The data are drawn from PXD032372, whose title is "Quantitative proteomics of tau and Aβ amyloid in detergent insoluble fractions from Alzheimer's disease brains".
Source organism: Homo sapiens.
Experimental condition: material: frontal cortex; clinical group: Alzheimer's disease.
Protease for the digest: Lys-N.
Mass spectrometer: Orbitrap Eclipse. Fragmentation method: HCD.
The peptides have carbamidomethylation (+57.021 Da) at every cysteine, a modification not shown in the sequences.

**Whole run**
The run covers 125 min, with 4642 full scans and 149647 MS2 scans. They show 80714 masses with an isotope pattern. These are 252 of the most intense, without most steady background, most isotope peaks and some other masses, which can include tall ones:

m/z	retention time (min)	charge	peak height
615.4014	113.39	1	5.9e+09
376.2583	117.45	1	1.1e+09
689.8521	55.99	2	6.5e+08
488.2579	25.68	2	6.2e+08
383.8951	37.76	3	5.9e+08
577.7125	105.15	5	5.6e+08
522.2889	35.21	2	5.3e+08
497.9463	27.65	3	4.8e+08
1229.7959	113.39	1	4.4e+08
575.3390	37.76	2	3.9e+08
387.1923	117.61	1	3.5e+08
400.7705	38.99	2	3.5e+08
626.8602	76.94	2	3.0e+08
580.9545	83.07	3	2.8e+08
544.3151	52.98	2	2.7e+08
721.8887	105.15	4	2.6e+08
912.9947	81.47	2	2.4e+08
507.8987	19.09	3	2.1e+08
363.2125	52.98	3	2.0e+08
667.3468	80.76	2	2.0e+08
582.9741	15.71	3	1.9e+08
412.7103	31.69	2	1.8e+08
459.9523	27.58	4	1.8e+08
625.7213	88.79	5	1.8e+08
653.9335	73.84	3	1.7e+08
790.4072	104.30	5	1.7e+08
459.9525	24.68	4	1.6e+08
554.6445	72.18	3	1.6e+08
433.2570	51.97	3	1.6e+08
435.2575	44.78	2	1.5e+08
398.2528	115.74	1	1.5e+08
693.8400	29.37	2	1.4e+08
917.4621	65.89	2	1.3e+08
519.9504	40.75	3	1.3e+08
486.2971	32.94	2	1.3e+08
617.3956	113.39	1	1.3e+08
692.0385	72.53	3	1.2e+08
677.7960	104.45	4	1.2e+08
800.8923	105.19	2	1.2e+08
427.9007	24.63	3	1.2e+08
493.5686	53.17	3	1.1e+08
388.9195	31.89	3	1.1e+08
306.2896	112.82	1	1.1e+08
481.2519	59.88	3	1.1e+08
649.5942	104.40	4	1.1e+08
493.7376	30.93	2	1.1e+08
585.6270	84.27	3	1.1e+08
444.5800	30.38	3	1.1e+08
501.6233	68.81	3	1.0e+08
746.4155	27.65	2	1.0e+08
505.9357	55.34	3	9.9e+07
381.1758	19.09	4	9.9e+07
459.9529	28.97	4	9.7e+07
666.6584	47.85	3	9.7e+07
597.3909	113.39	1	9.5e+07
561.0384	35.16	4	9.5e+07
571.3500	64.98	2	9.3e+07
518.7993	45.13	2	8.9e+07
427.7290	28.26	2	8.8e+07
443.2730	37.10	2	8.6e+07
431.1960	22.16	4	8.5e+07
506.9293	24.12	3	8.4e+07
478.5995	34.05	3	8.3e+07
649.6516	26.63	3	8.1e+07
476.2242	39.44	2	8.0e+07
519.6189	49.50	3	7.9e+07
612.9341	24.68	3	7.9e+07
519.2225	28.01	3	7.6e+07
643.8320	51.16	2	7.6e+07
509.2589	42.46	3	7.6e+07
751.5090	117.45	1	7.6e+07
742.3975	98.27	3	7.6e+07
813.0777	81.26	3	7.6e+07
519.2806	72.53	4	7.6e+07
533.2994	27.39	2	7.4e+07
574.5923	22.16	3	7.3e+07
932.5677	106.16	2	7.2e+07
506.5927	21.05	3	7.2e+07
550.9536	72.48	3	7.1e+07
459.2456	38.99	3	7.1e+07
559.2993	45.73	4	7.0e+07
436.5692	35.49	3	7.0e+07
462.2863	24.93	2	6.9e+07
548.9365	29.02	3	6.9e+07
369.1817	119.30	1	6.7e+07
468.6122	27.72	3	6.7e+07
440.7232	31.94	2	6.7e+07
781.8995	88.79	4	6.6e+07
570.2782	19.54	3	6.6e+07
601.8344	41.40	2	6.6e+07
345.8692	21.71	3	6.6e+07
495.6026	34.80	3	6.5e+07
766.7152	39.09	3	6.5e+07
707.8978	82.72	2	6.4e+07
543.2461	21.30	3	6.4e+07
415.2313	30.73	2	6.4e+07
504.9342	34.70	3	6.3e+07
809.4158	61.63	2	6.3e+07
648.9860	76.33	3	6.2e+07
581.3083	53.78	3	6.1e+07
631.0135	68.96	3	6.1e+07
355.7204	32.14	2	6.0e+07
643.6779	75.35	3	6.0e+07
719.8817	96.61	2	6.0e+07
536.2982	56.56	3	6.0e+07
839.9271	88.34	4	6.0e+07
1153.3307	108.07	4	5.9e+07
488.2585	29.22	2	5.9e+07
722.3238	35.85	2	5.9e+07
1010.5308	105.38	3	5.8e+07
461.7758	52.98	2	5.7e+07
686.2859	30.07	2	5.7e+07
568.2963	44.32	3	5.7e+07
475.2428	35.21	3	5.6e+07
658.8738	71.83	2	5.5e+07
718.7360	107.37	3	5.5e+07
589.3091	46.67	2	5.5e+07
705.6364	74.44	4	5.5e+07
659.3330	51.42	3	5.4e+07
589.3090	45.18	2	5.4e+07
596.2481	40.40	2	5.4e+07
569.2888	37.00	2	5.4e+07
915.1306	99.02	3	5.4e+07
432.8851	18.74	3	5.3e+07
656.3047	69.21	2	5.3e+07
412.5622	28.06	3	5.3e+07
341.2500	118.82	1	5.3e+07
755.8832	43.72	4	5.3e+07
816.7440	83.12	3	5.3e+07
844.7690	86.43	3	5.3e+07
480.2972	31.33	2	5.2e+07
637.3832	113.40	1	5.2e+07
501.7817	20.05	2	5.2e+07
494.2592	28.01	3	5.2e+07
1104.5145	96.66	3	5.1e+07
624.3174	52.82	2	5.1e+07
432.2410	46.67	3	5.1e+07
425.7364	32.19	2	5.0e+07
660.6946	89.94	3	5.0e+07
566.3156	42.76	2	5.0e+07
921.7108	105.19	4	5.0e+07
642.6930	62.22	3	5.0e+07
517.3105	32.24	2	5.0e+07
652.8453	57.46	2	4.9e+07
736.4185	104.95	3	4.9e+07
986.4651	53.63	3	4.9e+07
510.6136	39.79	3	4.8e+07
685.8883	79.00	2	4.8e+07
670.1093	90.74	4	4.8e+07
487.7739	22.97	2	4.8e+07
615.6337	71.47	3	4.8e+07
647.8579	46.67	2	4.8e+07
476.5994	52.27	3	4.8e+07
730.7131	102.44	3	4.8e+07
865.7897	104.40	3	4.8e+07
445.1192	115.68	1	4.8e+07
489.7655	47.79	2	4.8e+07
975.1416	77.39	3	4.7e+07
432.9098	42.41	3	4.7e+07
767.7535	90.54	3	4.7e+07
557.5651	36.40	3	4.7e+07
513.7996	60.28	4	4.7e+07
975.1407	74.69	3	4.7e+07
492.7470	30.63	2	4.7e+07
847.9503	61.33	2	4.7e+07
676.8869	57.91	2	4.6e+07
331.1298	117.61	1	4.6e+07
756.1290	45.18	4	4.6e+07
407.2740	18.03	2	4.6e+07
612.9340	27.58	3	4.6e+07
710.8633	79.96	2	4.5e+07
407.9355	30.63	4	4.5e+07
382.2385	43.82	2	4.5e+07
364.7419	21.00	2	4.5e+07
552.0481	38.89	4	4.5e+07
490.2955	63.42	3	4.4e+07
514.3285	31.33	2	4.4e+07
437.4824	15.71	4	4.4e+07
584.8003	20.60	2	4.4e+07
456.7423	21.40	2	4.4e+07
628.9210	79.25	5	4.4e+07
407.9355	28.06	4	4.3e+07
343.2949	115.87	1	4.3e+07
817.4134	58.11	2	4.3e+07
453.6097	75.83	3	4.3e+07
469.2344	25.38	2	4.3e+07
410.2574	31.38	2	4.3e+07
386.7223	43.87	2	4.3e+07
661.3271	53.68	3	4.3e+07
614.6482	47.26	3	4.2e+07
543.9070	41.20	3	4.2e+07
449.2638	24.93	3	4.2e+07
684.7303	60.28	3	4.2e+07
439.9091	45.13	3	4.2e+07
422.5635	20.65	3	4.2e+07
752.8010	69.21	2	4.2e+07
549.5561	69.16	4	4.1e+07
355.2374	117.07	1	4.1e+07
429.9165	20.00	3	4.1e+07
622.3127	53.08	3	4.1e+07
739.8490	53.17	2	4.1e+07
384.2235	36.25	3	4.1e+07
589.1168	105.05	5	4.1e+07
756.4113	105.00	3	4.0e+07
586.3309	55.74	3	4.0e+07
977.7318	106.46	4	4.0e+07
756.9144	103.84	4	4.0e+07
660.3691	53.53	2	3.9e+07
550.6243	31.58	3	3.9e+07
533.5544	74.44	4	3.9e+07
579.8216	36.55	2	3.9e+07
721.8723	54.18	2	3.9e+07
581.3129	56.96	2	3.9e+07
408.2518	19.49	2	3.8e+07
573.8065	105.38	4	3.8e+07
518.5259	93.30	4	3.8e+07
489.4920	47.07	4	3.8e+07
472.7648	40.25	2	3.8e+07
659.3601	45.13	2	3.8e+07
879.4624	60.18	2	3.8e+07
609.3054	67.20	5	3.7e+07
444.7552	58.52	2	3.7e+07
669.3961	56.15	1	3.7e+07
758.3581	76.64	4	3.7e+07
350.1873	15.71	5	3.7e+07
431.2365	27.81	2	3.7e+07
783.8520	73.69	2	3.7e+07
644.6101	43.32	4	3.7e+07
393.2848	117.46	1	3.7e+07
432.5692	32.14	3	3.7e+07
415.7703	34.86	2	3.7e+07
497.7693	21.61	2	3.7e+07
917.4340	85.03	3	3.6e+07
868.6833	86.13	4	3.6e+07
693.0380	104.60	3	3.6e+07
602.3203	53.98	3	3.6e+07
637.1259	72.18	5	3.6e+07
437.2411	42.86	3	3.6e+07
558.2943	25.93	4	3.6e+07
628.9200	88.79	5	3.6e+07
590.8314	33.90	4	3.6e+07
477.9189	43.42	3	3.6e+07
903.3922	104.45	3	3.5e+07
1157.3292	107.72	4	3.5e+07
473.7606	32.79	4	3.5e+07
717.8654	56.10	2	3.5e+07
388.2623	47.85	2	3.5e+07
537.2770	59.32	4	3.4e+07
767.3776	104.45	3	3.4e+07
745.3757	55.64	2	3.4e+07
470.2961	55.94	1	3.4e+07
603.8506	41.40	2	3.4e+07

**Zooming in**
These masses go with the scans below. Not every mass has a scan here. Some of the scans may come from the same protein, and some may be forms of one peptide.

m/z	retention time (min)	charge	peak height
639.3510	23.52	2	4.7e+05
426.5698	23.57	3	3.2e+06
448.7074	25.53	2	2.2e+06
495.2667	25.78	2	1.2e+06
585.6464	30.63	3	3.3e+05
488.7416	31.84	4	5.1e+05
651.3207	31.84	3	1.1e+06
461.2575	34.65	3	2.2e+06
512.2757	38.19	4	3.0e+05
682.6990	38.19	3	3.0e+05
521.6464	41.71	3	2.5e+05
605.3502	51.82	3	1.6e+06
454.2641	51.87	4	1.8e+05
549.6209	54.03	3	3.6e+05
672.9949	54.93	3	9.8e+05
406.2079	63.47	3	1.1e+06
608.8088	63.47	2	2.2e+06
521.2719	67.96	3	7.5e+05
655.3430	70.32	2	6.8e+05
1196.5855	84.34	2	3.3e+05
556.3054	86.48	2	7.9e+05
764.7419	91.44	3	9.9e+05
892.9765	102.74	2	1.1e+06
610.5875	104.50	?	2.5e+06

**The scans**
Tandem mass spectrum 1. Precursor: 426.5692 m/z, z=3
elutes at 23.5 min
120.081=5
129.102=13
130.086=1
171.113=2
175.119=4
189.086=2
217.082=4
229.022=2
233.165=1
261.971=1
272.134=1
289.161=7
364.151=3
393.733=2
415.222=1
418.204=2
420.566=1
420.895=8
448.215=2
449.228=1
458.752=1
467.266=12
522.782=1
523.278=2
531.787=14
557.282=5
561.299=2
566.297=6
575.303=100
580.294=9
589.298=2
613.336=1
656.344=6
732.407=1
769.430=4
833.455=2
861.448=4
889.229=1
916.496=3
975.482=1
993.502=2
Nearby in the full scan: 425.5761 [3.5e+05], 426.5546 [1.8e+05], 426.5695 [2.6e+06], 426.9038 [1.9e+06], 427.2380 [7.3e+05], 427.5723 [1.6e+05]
Peak assignments:
mz,ion
120.081,F immonium
175.119,y1
189.086,internal SE-28
217.082,internal SE
272.134,y2-17
289.161,y2
364.151,internal SEF
393.733,y6^2
418.204,y3
420.566,parent-18^3
420.895,parent-17^3
458.752,y7-17^2
467.266,y7^2
522.782,y8-18^2
523.278,y8-17^2
531.787,y8^2
557.282,y4-17
566.297,y9-18^2
575.303,y9^2
656.344,y5-17
769.430,y6-17
916.496,y7-17
Top candidate: KSEFLVRENR (very high)
From: Transcriptional activator protein Pur-alpha (PURA, Q00577) (or a close relative)

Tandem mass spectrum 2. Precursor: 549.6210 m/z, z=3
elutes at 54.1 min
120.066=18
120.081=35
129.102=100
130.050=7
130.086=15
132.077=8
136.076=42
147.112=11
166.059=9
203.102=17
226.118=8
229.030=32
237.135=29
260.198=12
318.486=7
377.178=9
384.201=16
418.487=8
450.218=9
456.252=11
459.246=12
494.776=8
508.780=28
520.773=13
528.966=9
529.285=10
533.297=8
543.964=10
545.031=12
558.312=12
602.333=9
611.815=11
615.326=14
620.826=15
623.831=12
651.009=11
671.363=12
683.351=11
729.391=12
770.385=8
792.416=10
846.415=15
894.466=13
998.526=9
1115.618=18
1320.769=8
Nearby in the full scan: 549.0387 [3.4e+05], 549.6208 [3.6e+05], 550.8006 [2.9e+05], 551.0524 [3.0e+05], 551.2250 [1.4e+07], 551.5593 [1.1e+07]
Peak assignments:
mz,ion
120.081,b2-18^2
203.102,y2
459.246,b7^2
508.780,b8^2
558.312,b9^2
1115.618,b9
Top candidate: KQLRFEDVVNQSSP (high)
From: Nucleolysin TIAR (TIAL1, Q01085)

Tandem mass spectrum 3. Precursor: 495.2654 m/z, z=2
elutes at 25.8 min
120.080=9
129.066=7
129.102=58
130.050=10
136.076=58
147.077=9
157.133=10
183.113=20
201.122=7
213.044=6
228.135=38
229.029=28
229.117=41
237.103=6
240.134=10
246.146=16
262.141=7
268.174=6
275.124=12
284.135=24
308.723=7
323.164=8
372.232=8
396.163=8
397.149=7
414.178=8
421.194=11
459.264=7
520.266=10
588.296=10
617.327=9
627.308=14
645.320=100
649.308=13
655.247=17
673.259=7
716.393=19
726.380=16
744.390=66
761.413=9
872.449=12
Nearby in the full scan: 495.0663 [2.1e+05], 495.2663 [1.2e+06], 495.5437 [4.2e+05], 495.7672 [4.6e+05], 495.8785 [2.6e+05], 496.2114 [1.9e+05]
Peak assignments:
mz,ion
183.113,b2-17
228.135,y2-18
229.117,y2-17
246.146,y2
323.164,b7^2
588.296,b6
617.327,a7
627.308,b7-18
645.320,b7
716.393,a8
726.380,b8-18
744.390,b8
872.449,b9
Top candidate: KAATSEGVQV (very high)
From: Methyl-CpG-binding protein 2 (MECP2, P51608)

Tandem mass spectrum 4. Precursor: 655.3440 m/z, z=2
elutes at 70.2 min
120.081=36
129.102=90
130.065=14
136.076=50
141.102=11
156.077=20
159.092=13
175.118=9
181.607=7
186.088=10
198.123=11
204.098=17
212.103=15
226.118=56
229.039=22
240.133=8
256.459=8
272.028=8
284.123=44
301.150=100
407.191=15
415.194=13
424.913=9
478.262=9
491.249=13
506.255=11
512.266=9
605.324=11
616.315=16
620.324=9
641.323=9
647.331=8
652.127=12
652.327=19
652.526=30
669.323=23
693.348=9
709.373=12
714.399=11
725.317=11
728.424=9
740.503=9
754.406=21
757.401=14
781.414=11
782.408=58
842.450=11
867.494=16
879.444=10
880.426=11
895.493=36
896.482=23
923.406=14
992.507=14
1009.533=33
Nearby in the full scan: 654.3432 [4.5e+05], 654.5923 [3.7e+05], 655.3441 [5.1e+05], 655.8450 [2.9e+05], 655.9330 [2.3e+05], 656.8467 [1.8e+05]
Peak assignments:
mz,ion
136.076,Y immonium
186.088,y2-18
204.098,y2
284.123,y3-17
301.150,y3
407.191,b3
415.194,y4
478.262,a4
491.249,internal DVYL
506.255,b4
669.323,b5
782.408,b6
867.494,a7
895.493,b7
992.507,b8-17
1009.533,b8
Top candidate: KYDVYLINPQG (very high)
From: Methyl-CpG-binding protein 2 (MECP2, P51608)

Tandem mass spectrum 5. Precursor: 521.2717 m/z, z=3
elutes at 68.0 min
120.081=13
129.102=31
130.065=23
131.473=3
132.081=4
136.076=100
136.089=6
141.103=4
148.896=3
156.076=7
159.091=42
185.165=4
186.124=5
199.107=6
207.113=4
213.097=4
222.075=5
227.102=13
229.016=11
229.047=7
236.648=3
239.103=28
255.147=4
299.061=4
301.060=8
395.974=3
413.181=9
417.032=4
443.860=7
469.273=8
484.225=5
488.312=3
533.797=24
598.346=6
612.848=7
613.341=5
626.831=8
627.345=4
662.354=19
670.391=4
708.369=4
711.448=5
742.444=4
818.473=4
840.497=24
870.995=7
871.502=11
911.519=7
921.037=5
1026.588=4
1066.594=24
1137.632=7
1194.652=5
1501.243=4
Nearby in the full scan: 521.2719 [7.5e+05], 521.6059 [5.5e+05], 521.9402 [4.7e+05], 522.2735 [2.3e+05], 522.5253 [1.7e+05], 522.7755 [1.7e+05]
Peak assignments:
mz,ion
136.076,Y immonium
159.091,W immonium
199.107,internal EP-28
227.102,internal EP
239.103,y2
413.181,internal PEW
469.273,b8^2
533.797,b9^2
626.831,b10^2
662.354,b11^2
711.448,b6
840.497,b7
1066.594,b9
Top candidate: KARLEIEPEWAYG (very high)
From: Peptidyl-prolyl cis-trans isomerase FKBP3 (FKBP3, Q00688)

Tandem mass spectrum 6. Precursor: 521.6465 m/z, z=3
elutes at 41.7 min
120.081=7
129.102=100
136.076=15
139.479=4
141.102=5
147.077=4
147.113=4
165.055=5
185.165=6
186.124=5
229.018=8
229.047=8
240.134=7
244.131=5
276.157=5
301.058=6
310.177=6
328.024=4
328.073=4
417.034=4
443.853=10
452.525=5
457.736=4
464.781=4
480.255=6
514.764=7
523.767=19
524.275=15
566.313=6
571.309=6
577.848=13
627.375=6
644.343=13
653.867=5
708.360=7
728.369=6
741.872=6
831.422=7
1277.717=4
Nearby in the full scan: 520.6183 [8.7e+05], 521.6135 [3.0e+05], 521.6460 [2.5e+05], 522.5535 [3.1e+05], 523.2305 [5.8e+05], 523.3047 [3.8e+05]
Peak assignments:
mz,ion
129.102,b2^2
136.076,Y immonium
147.077,y2-17^2
310.177,y2
577.848,b10^2
627.375,b11^2
653.867,y11^2
Top candidate: KKISRLDAELVKY (high)
From: Charged multivesicular body protein 5 (CHMP5, Q9NZZ3)

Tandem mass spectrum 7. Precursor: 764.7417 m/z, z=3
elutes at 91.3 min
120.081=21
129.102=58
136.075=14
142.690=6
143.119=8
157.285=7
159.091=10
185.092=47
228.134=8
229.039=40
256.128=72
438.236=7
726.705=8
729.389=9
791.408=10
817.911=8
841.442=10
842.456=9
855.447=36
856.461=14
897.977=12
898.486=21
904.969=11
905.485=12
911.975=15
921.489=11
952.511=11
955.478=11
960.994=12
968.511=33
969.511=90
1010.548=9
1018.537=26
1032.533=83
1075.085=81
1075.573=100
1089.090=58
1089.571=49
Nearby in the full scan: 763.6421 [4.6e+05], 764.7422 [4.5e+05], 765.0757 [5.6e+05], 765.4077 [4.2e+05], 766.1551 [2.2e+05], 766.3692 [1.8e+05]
Peak assignments:
mz,ion
159.091,W immonium
185.092,b2
228.134,a3
256.128,b3
729.389,y6
911.975,y15-18^2
952.511,y8-18
960.994,y16-17^2
968.511,b17^2
969.511,y16^2
1010.548,y17-17^2
1032.533,b18^2
1089.090,b19^2
Top candidate: (+42.01)-AAAVPQRAWTVEQLRSEQLP (high)
From: Peptidyl-prolyl cis-trans isomerase FKBP3 (FKBP3, Q00688)

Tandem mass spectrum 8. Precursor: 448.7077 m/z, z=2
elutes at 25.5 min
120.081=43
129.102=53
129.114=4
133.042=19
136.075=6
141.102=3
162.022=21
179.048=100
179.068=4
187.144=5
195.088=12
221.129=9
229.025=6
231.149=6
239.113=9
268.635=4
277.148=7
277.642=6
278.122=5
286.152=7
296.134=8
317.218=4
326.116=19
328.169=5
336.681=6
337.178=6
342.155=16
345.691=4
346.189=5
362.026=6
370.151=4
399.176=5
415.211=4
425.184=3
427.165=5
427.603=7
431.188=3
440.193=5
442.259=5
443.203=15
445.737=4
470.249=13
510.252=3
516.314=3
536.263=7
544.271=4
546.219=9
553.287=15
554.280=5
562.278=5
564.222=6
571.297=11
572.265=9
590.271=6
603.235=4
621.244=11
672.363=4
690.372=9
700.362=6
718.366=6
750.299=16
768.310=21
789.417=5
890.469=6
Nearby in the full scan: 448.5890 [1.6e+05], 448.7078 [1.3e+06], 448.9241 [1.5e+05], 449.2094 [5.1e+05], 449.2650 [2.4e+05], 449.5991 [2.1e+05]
Peak assignments:
mz,ion
120.081,F immonium
133.042,C(cam) immonium
179.048,y1
195.088,internal GH
239.113,internal HT
277.148,b5-18^2
277.642,b5-17^2
278.122,internal GHT-18
286.152,b5^2
296.134,internal GHT
326.116,y2
342.155,internal FGH
427.165,y3
440.193,parent-17^2
443.203,internal FGHT
470.249,b4
553.287,b5-18
564.222,y4
571.297,b5
603.235,y5-18
621.244,y5
690.372,a6
700.362,b6-18
718.366,b6
750.299,y6-18
768.310,y6
Top candidate: KFGHTFC (very high)
From: Transcriptional activator protein Pur-alpha (PURA, Q00577)

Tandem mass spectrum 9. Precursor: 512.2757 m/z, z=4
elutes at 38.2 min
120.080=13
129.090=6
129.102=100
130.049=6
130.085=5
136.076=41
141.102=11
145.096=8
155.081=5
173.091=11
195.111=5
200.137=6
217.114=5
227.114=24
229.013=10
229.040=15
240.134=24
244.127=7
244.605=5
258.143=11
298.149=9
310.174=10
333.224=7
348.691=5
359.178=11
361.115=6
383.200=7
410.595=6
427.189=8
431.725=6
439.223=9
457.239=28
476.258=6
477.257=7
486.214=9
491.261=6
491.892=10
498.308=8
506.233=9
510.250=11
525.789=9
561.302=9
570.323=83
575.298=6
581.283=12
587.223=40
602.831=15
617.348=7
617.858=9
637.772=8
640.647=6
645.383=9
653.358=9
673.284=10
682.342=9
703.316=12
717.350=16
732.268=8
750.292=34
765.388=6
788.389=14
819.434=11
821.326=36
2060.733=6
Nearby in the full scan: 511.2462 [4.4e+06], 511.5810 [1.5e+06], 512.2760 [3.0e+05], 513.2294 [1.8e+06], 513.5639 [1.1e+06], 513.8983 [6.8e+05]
Peak assignments:
mz,ion
136.076,Y immonium
240.134,b2-18
258.143,b2
310.174,y2
439.223,y3
476.258,b9^2
510.250,y4
525.789,b10^2
575.298,y12-17^2
581.283,y5
602.831,b12-18^2
682.342,y6
Top candidate: KEPAKTQPAVATAATAAEKY (high)
From: Methyl-CpG-binding protein 2 (MECP2, P51608)
Likely co-fragmented peptide: KAAADLM(+15.99)AYCEAHA (3+), giving b2 200.137, y2 227.114, y3 298.149, y4 427.189, b5 457.239, b6 570.323, y5 587.223, b8 788.389

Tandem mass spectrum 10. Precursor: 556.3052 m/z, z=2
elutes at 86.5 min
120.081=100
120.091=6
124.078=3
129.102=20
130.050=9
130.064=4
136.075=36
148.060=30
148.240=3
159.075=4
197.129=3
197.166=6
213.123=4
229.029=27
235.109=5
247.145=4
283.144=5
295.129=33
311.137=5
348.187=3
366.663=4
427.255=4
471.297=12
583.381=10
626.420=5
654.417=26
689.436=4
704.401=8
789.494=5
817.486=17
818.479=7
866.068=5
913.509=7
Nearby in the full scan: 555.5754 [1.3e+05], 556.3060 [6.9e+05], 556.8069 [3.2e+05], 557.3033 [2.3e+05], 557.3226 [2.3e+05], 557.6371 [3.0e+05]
Peak assignments:
mz,ion
120.081,F immonium
130.050,y1-18
136.075,Y immonium
148.060,y1
235.109,internal AY
283.144,internal YF-28
295.129,y2
311.137,internal YF
427.255,internal ELIA
583.381,b5
626.420,a6
654.417,b6
817.486,b7
Top candidate: KVELIAYFE (very high)
From: Methyl-CpG-binding protein 2 (MECP2, P51608)

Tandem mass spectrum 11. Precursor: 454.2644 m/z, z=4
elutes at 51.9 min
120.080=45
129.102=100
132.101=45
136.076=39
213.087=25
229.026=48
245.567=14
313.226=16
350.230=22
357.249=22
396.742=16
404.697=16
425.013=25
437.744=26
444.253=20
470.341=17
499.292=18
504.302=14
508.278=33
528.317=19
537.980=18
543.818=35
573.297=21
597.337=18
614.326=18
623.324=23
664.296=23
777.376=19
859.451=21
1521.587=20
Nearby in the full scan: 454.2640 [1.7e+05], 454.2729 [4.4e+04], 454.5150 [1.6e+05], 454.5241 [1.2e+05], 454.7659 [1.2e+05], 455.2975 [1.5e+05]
Peak assignments:
mz,ion
129.102,y1-18
357.249,y3
444.253,b8^2
470.341,y4
508.278,b9^2
614.326,b11-18^2
623.324,b11^2
Top candidate: KESSIRSVQETVLPIK (high)
From: Methyl-CpG-binding protein 2 (MECP2, P51608)

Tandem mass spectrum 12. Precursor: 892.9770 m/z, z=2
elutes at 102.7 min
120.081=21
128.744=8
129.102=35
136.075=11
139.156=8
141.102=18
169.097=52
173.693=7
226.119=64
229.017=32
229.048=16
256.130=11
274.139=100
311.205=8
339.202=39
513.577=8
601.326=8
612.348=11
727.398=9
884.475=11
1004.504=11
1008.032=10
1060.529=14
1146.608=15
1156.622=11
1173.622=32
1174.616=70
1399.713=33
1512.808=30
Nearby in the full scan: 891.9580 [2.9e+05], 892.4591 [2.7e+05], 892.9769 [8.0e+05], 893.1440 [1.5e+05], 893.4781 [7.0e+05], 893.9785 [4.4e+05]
Peak assignments:
mz,ion
120.081,F immonium
226.119,b2-18
256.130,y3-18
274.139,y3
339.202,internal LPQ
727.398,b7
884.475,parent-17^2
1060.529,b10
1173.622,b11
Top candidate: KDGVLVDEFGLPQIPAS (high)
From: Charged multivesicular body protein 5 (CHMP5, Q9NZZ3)

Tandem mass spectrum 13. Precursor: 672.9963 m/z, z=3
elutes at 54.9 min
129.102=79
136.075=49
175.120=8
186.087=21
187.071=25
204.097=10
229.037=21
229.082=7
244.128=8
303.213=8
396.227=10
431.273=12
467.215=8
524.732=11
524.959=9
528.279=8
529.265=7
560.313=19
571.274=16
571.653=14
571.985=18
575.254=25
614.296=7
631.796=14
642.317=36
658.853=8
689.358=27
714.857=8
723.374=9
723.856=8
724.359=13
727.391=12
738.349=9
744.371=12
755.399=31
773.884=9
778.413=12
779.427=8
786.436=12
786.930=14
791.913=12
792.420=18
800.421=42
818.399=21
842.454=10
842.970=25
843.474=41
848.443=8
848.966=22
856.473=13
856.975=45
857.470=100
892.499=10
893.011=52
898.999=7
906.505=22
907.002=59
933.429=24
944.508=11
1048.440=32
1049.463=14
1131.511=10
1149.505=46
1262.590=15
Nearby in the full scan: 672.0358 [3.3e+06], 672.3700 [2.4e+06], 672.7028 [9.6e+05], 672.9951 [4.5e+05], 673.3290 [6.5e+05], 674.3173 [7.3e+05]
Peak assignments:
mz,ion
175.120,y1
229.082,b2
303.213,y2
431.273,y3
467.215,y7^2
524.732,y8^2
560.313,y4
571.274,b5
575.254,y9^2
631.796,y10^2
642.317,b6
689.358,y5
714.857,y12-18^2
723.856,y12^2
724.359,y12^2 isotope
755.399,b7
818.399,y6
933.429,y7
1048.440,y8
1149.505,y9
1262.590,y10
Top candidate: (+42.01)-ADDKVAILTDDEEEQKR (very high)
From: Major facilitator superfamily domain-containing protein 6 (MFSD6, Q6ZSS7)

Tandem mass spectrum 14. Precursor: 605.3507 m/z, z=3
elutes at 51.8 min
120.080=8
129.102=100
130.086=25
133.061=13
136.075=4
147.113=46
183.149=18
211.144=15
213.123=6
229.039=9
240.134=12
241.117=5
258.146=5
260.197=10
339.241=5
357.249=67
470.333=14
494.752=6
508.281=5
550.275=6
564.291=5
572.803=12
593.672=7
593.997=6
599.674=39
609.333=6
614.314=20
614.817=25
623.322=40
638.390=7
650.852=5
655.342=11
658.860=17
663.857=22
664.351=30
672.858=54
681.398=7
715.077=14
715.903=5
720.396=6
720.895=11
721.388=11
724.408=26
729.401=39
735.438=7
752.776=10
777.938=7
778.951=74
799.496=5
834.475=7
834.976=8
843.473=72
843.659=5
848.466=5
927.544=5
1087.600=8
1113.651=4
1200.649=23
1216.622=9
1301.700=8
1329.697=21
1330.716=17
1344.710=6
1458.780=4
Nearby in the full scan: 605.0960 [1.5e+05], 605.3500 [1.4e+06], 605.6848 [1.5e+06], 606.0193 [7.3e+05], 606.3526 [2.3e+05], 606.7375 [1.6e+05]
Same neutral mass as scan 11, at another charge and at about the same time. Shared peaks include that scan's b9^2, b11^2, y3 and y4.
Peak assignments:
mz,ion
129.102,y1-18
130.086,y1-17
147.113,y1
183.149,internal LP-28
211.144,internal LP
240.134,b2-18
241.117,b2-17
258.146,b2
260.197,y2
339.241,y3-18
357.249,y3
470.333,y4
508.281,b9^2
564.291,b10-17^2
572.803,b10^2
599.674,parent-17^3
614.314,b11-18^2
614.817,b11-17^2
623.322,b11^2
663.857,b12-18^2
664.351,b12-17^2
672.858,b12^2
720.396,b13-18^2
720.895,b13-17^2
729.401,b13^2
735.438,y13^2
778.951,y14^2
799.496,y7
834.475,b15^2
834.976,b15^2 isotope
843.473,y15^2
927.544,y8
1113.651,y10
1344.710,b12
Top candidate: KESSIRSVQETVLPIK (very high)
From: Methyl-CpG-binding protein 2 (MECP2, P51608)

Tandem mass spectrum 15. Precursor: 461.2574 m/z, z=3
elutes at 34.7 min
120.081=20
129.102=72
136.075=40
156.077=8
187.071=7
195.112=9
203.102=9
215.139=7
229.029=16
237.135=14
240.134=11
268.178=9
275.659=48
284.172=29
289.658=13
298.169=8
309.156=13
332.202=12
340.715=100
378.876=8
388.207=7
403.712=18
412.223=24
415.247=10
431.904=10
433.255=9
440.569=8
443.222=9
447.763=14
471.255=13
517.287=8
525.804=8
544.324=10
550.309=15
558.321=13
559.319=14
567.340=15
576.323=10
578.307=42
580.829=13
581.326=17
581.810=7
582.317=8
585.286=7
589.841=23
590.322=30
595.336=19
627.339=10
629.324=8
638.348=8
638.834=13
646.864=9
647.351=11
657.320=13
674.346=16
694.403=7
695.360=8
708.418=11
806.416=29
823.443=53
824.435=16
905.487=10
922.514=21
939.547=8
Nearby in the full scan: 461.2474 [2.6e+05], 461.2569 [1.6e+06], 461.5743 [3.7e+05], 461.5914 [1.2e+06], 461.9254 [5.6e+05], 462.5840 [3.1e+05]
Peak assignments:
mz,ion
120.081,F immonium
136.075,Y immonium
187.071,y2-17
268.178,b2-17
289.658,b4-17^2
298.169,b4^2
403.712,b6-17^2
412.223,b6^2
415.247,b3-17
443.222,y4-17
471.255,internal DVKQ
517.287,b8-17^2
525.804,b8^2
559.319,y5
567.340,a4
578.307,b4-17
580.829,b9-18^2
581.326,b9-17^2
589.841,b9^2
595.336,b4
627.339,y10^2
638.348,b10-17^2
646.864,b10^2
657.320,y6-17
674.346,y6
708.418,b5
806.416,b6-17
823.443,b6
905.487,b7-17
922.514,b7
Top candidate: KRFYLDVKQNA (very high)
From: Transcriptional activator protein Pur-alpha (PURA, Q00577) (or a close relative)

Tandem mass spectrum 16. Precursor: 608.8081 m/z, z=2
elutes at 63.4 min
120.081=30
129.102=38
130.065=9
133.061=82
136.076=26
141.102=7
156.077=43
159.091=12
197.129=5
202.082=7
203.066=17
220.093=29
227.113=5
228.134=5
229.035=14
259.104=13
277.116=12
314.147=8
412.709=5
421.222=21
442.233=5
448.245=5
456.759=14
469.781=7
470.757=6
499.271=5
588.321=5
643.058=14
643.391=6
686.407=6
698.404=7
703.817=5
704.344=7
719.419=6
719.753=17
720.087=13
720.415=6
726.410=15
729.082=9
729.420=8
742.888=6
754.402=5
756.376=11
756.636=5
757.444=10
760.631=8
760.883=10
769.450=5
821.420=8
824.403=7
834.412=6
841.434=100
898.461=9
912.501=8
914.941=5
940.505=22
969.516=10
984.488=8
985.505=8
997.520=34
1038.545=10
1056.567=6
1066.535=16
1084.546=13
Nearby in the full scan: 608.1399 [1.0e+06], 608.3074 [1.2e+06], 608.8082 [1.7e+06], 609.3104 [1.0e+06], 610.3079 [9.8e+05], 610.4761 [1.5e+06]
Peak assignments:
mz,ion
120.081,F immonium
133.061,y1
202.082,y2-18
203.066,y2-17
220.093,y2
259.104,y3-18
277.116,y3
412.709,b6-17^2
421.222,b6^2
470.757,b7^2
499.271,b8^2
726.410,b5
824.403,b6-17
841.434,b6
940.505,b7
997.520,b8
1056.567,a9
1066.535,b9-18
1084.546,b9
Top candidate: KRFFFDVGSN (very high)
From: Transcriptional activator protein Pur-alpha (PURA, Q00577)

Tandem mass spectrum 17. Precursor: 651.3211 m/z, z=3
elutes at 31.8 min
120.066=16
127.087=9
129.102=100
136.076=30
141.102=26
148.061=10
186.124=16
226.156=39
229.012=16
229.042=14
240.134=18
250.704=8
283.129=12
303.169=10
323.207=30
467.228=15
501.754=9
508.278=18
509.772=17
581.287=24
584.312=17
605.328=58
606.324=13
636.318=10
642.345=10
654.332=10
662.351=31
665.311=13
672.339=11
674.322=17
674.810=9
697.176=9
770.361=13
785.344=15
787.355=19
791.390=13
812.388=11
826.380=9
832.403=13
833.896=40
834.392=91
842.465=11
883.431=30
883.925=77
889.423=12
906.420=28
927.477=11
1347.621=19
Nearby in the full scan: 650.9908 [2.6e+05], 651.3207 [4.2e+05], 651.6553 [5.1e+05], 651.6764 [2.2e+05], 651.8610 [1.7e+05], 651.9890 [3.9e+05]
Peak assignments:
mz,ion
120.066,y1
136.076,Y immonium
240.134,b2-18
283.129,y2
303.169,y5^2
323.207,internal PPK
467.228,b8^2
508.278,y4
581.287,b10^2
605.328,y5
662.351,y6
665.311,b12-18^2
674.322,b12^2
791.390,y7
832.403,b7
906.420,y8
1347.621,b12
Top candidate: KETKSEETLDEGPPKYT (very high)
From: Peptidyl-prolyl cis-trans isomerase FKBP3 (FKBP3, Q00688)

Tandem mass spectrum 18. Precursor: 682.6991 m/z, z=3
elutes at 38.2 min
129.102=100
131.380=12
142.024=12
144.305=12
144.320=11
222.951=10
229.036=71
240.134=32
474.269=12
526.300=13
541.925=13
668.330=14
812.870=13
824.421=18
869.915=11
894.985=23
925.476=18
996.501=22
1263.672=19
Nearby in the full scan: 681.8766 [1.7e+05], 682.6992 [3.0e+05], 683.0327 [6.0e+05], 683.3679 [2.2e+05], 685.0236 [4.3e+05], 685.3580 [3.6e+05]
Peak assignments:
mz,ion
240.134,b2-18
526.300,internal PAKTQ
824.421,y8
894.985,y18^2
925.476,y9
996.501,y10
1263.672,y13
Top candidate: KEPAKTQPAVATAATAAEKY (high)
From: Methyl-CpG-binding protein 2 (MECP2, P51608)

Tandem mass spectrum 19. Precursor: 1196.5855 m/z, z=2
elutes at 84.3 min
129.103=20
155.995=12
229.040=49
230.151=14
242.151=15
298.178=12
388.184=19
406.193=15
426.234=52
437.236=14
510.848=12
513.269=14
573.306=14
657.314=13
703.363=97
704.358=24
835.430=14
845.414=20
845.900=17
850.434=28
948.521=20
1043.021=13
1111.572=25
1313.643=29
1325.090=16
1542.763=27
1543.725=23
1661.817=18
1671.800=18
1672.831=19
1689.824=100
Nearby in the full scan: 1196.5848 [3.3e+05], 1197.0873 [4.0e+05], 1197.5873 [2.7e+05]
Peak assignments:
mz,ion
230.151,b2
242.151,internal LQ
298.178,internal PSL
388.184,y4-18
406.193,y4
426.234,internal PSLQ
513.269,internal PSLQS
703.363,y7
835.430,b8
845.414,b15^2
850.434,y8
948.521,b9
1111.572,b10
1313.643,b12
1542.763,b14
1661.817,a15
1671.800,b15-18
1689.824,b15
Top candidate: KTPQGPPEIYSDTQFPSLQSTA (high)
From: Protein CDV3 homolog (CDV3, Q9UKY7)

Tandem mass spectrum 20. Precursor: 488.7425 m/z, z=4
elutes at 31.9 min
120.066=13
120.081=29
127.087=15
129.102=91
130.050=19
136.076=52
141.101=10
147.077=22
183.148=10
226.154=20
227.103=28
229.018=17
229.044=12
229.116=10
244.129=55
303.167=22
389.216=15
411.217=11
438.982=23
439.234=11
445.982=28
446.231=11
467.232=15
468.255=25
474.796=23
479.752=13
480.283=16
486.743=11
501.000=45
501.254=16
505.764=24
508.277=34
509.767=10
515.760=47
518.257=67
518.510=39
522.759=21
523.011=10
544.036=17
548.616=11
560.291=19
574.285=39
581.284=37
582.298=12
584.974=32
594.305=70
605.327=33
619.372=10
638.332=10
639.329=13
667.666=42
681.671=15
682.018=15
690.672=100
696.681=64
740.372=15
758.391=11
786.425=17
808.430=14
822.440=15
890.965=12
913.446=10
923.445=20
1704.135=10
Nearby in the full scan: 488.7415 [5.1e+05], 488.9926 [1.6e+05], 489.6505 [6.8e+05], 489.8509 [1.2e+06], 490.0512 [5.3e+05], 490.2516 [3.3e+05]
The same neutral mass as scan 17, at another charge and at about the same time. The peaks in common include scan 17's b8^2, b10^2, y1, y4, y5 and y5^2.
Peak assignments:
mz,ion
120.066,y1
136.076,Y immonium
303.167,y5^2
411.217,y3
467.232,b8^2
501.254,y9-18^2
508.277,y4
581.284,b10^2
605.327,y5
Top candidate: KETKSEETLDEGPPKYT (high)
From: Peptidyl-prolyl cis-trans isomerase FKBP3 (FKBP3, Q00688)

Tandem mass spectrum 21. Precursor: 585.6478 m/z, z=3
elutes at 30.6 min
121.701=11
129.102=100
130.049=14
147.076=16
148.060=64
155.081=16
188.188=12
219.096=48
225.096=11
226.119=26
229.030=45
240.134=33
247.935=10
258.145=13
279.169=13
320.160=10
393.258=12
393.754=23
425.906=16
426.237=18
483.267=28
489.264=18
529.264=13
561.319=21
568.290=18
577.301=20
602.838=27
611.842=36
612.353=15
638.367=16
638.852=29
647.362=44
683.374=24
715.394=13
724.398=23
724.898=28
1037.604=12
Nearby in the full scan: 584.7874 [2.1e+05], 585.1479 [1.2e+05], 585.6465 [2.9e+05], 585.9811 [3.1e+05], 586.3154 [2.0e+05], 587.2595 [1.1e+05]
Peak assignments:
mz,ion
130.049,y1-18
148.060,y1
219.096,y2
226.119,internal QP
240.134,b2-18
258.145,b2
426.237,b4
561.319,b11^2
602.838,b12-18^2
611.842,b12^2
638.852,b13-17^2
647.362,b13^2
724.398,b15-18^2
724.898,b15-17^2
Top candidate: KEPAKTQPAVATAATAAE (high)
From: Methyl-CpG-binding protein 2 (MECP2, P51608)

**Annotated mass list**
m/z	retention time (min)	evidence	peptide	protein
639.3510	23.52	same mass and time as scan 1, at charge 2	KSEFLVRENR	PURA (or a close relative)
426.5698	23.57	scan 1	KSEFLVRENR	PURA (or a close relative)
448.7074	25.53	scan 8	KFGHTFC	PURA
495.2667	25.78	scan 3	KAATSEGVQV	MECP2
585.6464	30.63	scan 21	KEPAKTQPAVATAATAAE	MECP2
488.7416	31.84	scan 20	KETKSEETLDEGPPKYT	FKBP3
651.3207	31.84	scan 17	KETKSEETLDEGPPKYT	FKBP3
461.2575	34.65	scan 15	KRFYLDVKQNA	PURA (or a close relative)
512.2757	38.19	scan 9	KEPAKTQPAVATAATAAEKY	MECP2
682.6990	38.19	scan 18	KEPAKTQPAVATAATAAEKY	MECP2
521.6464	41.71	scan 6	KKISRLDAELVKY	CHMP5
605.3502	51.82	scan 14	KESSIRSVQETVLPIK	MECP2
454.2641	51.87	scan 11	KESSIRSVQETVLPIK	MECP2
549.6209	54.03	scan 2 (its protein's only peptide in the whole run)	KQLRFEDVVNQSSP	TIAL1 (rests on one peptide)
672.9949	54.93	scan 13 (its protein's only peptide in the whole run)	(+42.01)-ADDKVAILTDDEEEQKR	MFSD6 (rests on one peptide)
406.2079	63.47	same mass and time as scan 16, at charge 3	KRFFFDVGSN	PURA
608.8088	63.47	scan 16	KRFFFDVGSN	PURA
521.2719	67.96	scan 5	KARLEIEPEWAYG	FKBP3
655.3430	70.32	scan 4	KYDVYLINPQG	MECP2
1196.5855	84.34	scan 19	KTPQGPPEIYSDTQFPSLQSTA	CDV3
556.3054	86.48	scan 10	KVELIAYFE	MECP2
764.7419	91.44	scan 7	(+42.01)-AAAVPQRAWTVEQLRSEQLP	FKBP3
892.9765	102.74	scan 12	KDGVLVDEFGLPQIPAS	CHMP5
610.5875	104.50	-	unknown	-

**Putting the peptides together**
- Scans 1, 8, 15 and 16: 4 peptides of Transcriptional activator protein Pur-alpha (PURA, Q00577). These scans cover residues 71-81, 144-153, 229-238 and 266-272 of its 322 residues. 2 of the peptides could also come from a close relative.
- Scans 3, 4, 9, 10, 11, 14, 18 and 21: 6 peptides of Methyl-CpG-binding protein 2 (MECP2, P51608). These scans cover residues 119-129, 135-143, 200-209, 289-304 and 431-450 of its 486 residues.
- Scans 5, 7, 17 and 20: 3 peptides of Peptidyl-prolyl cis-trans isomerase FKBP3 (FKBP3, Q00688). These scans cover residues 2-21, 96-112 and 187-199 of its 224 residues.
- Scans 6 and 12: 2 peptides of Charged multivesicular body protein 5 (CHMP5, Q9NZZ3). These scans cover residues 33-45 and 203-219 of its 219 residues.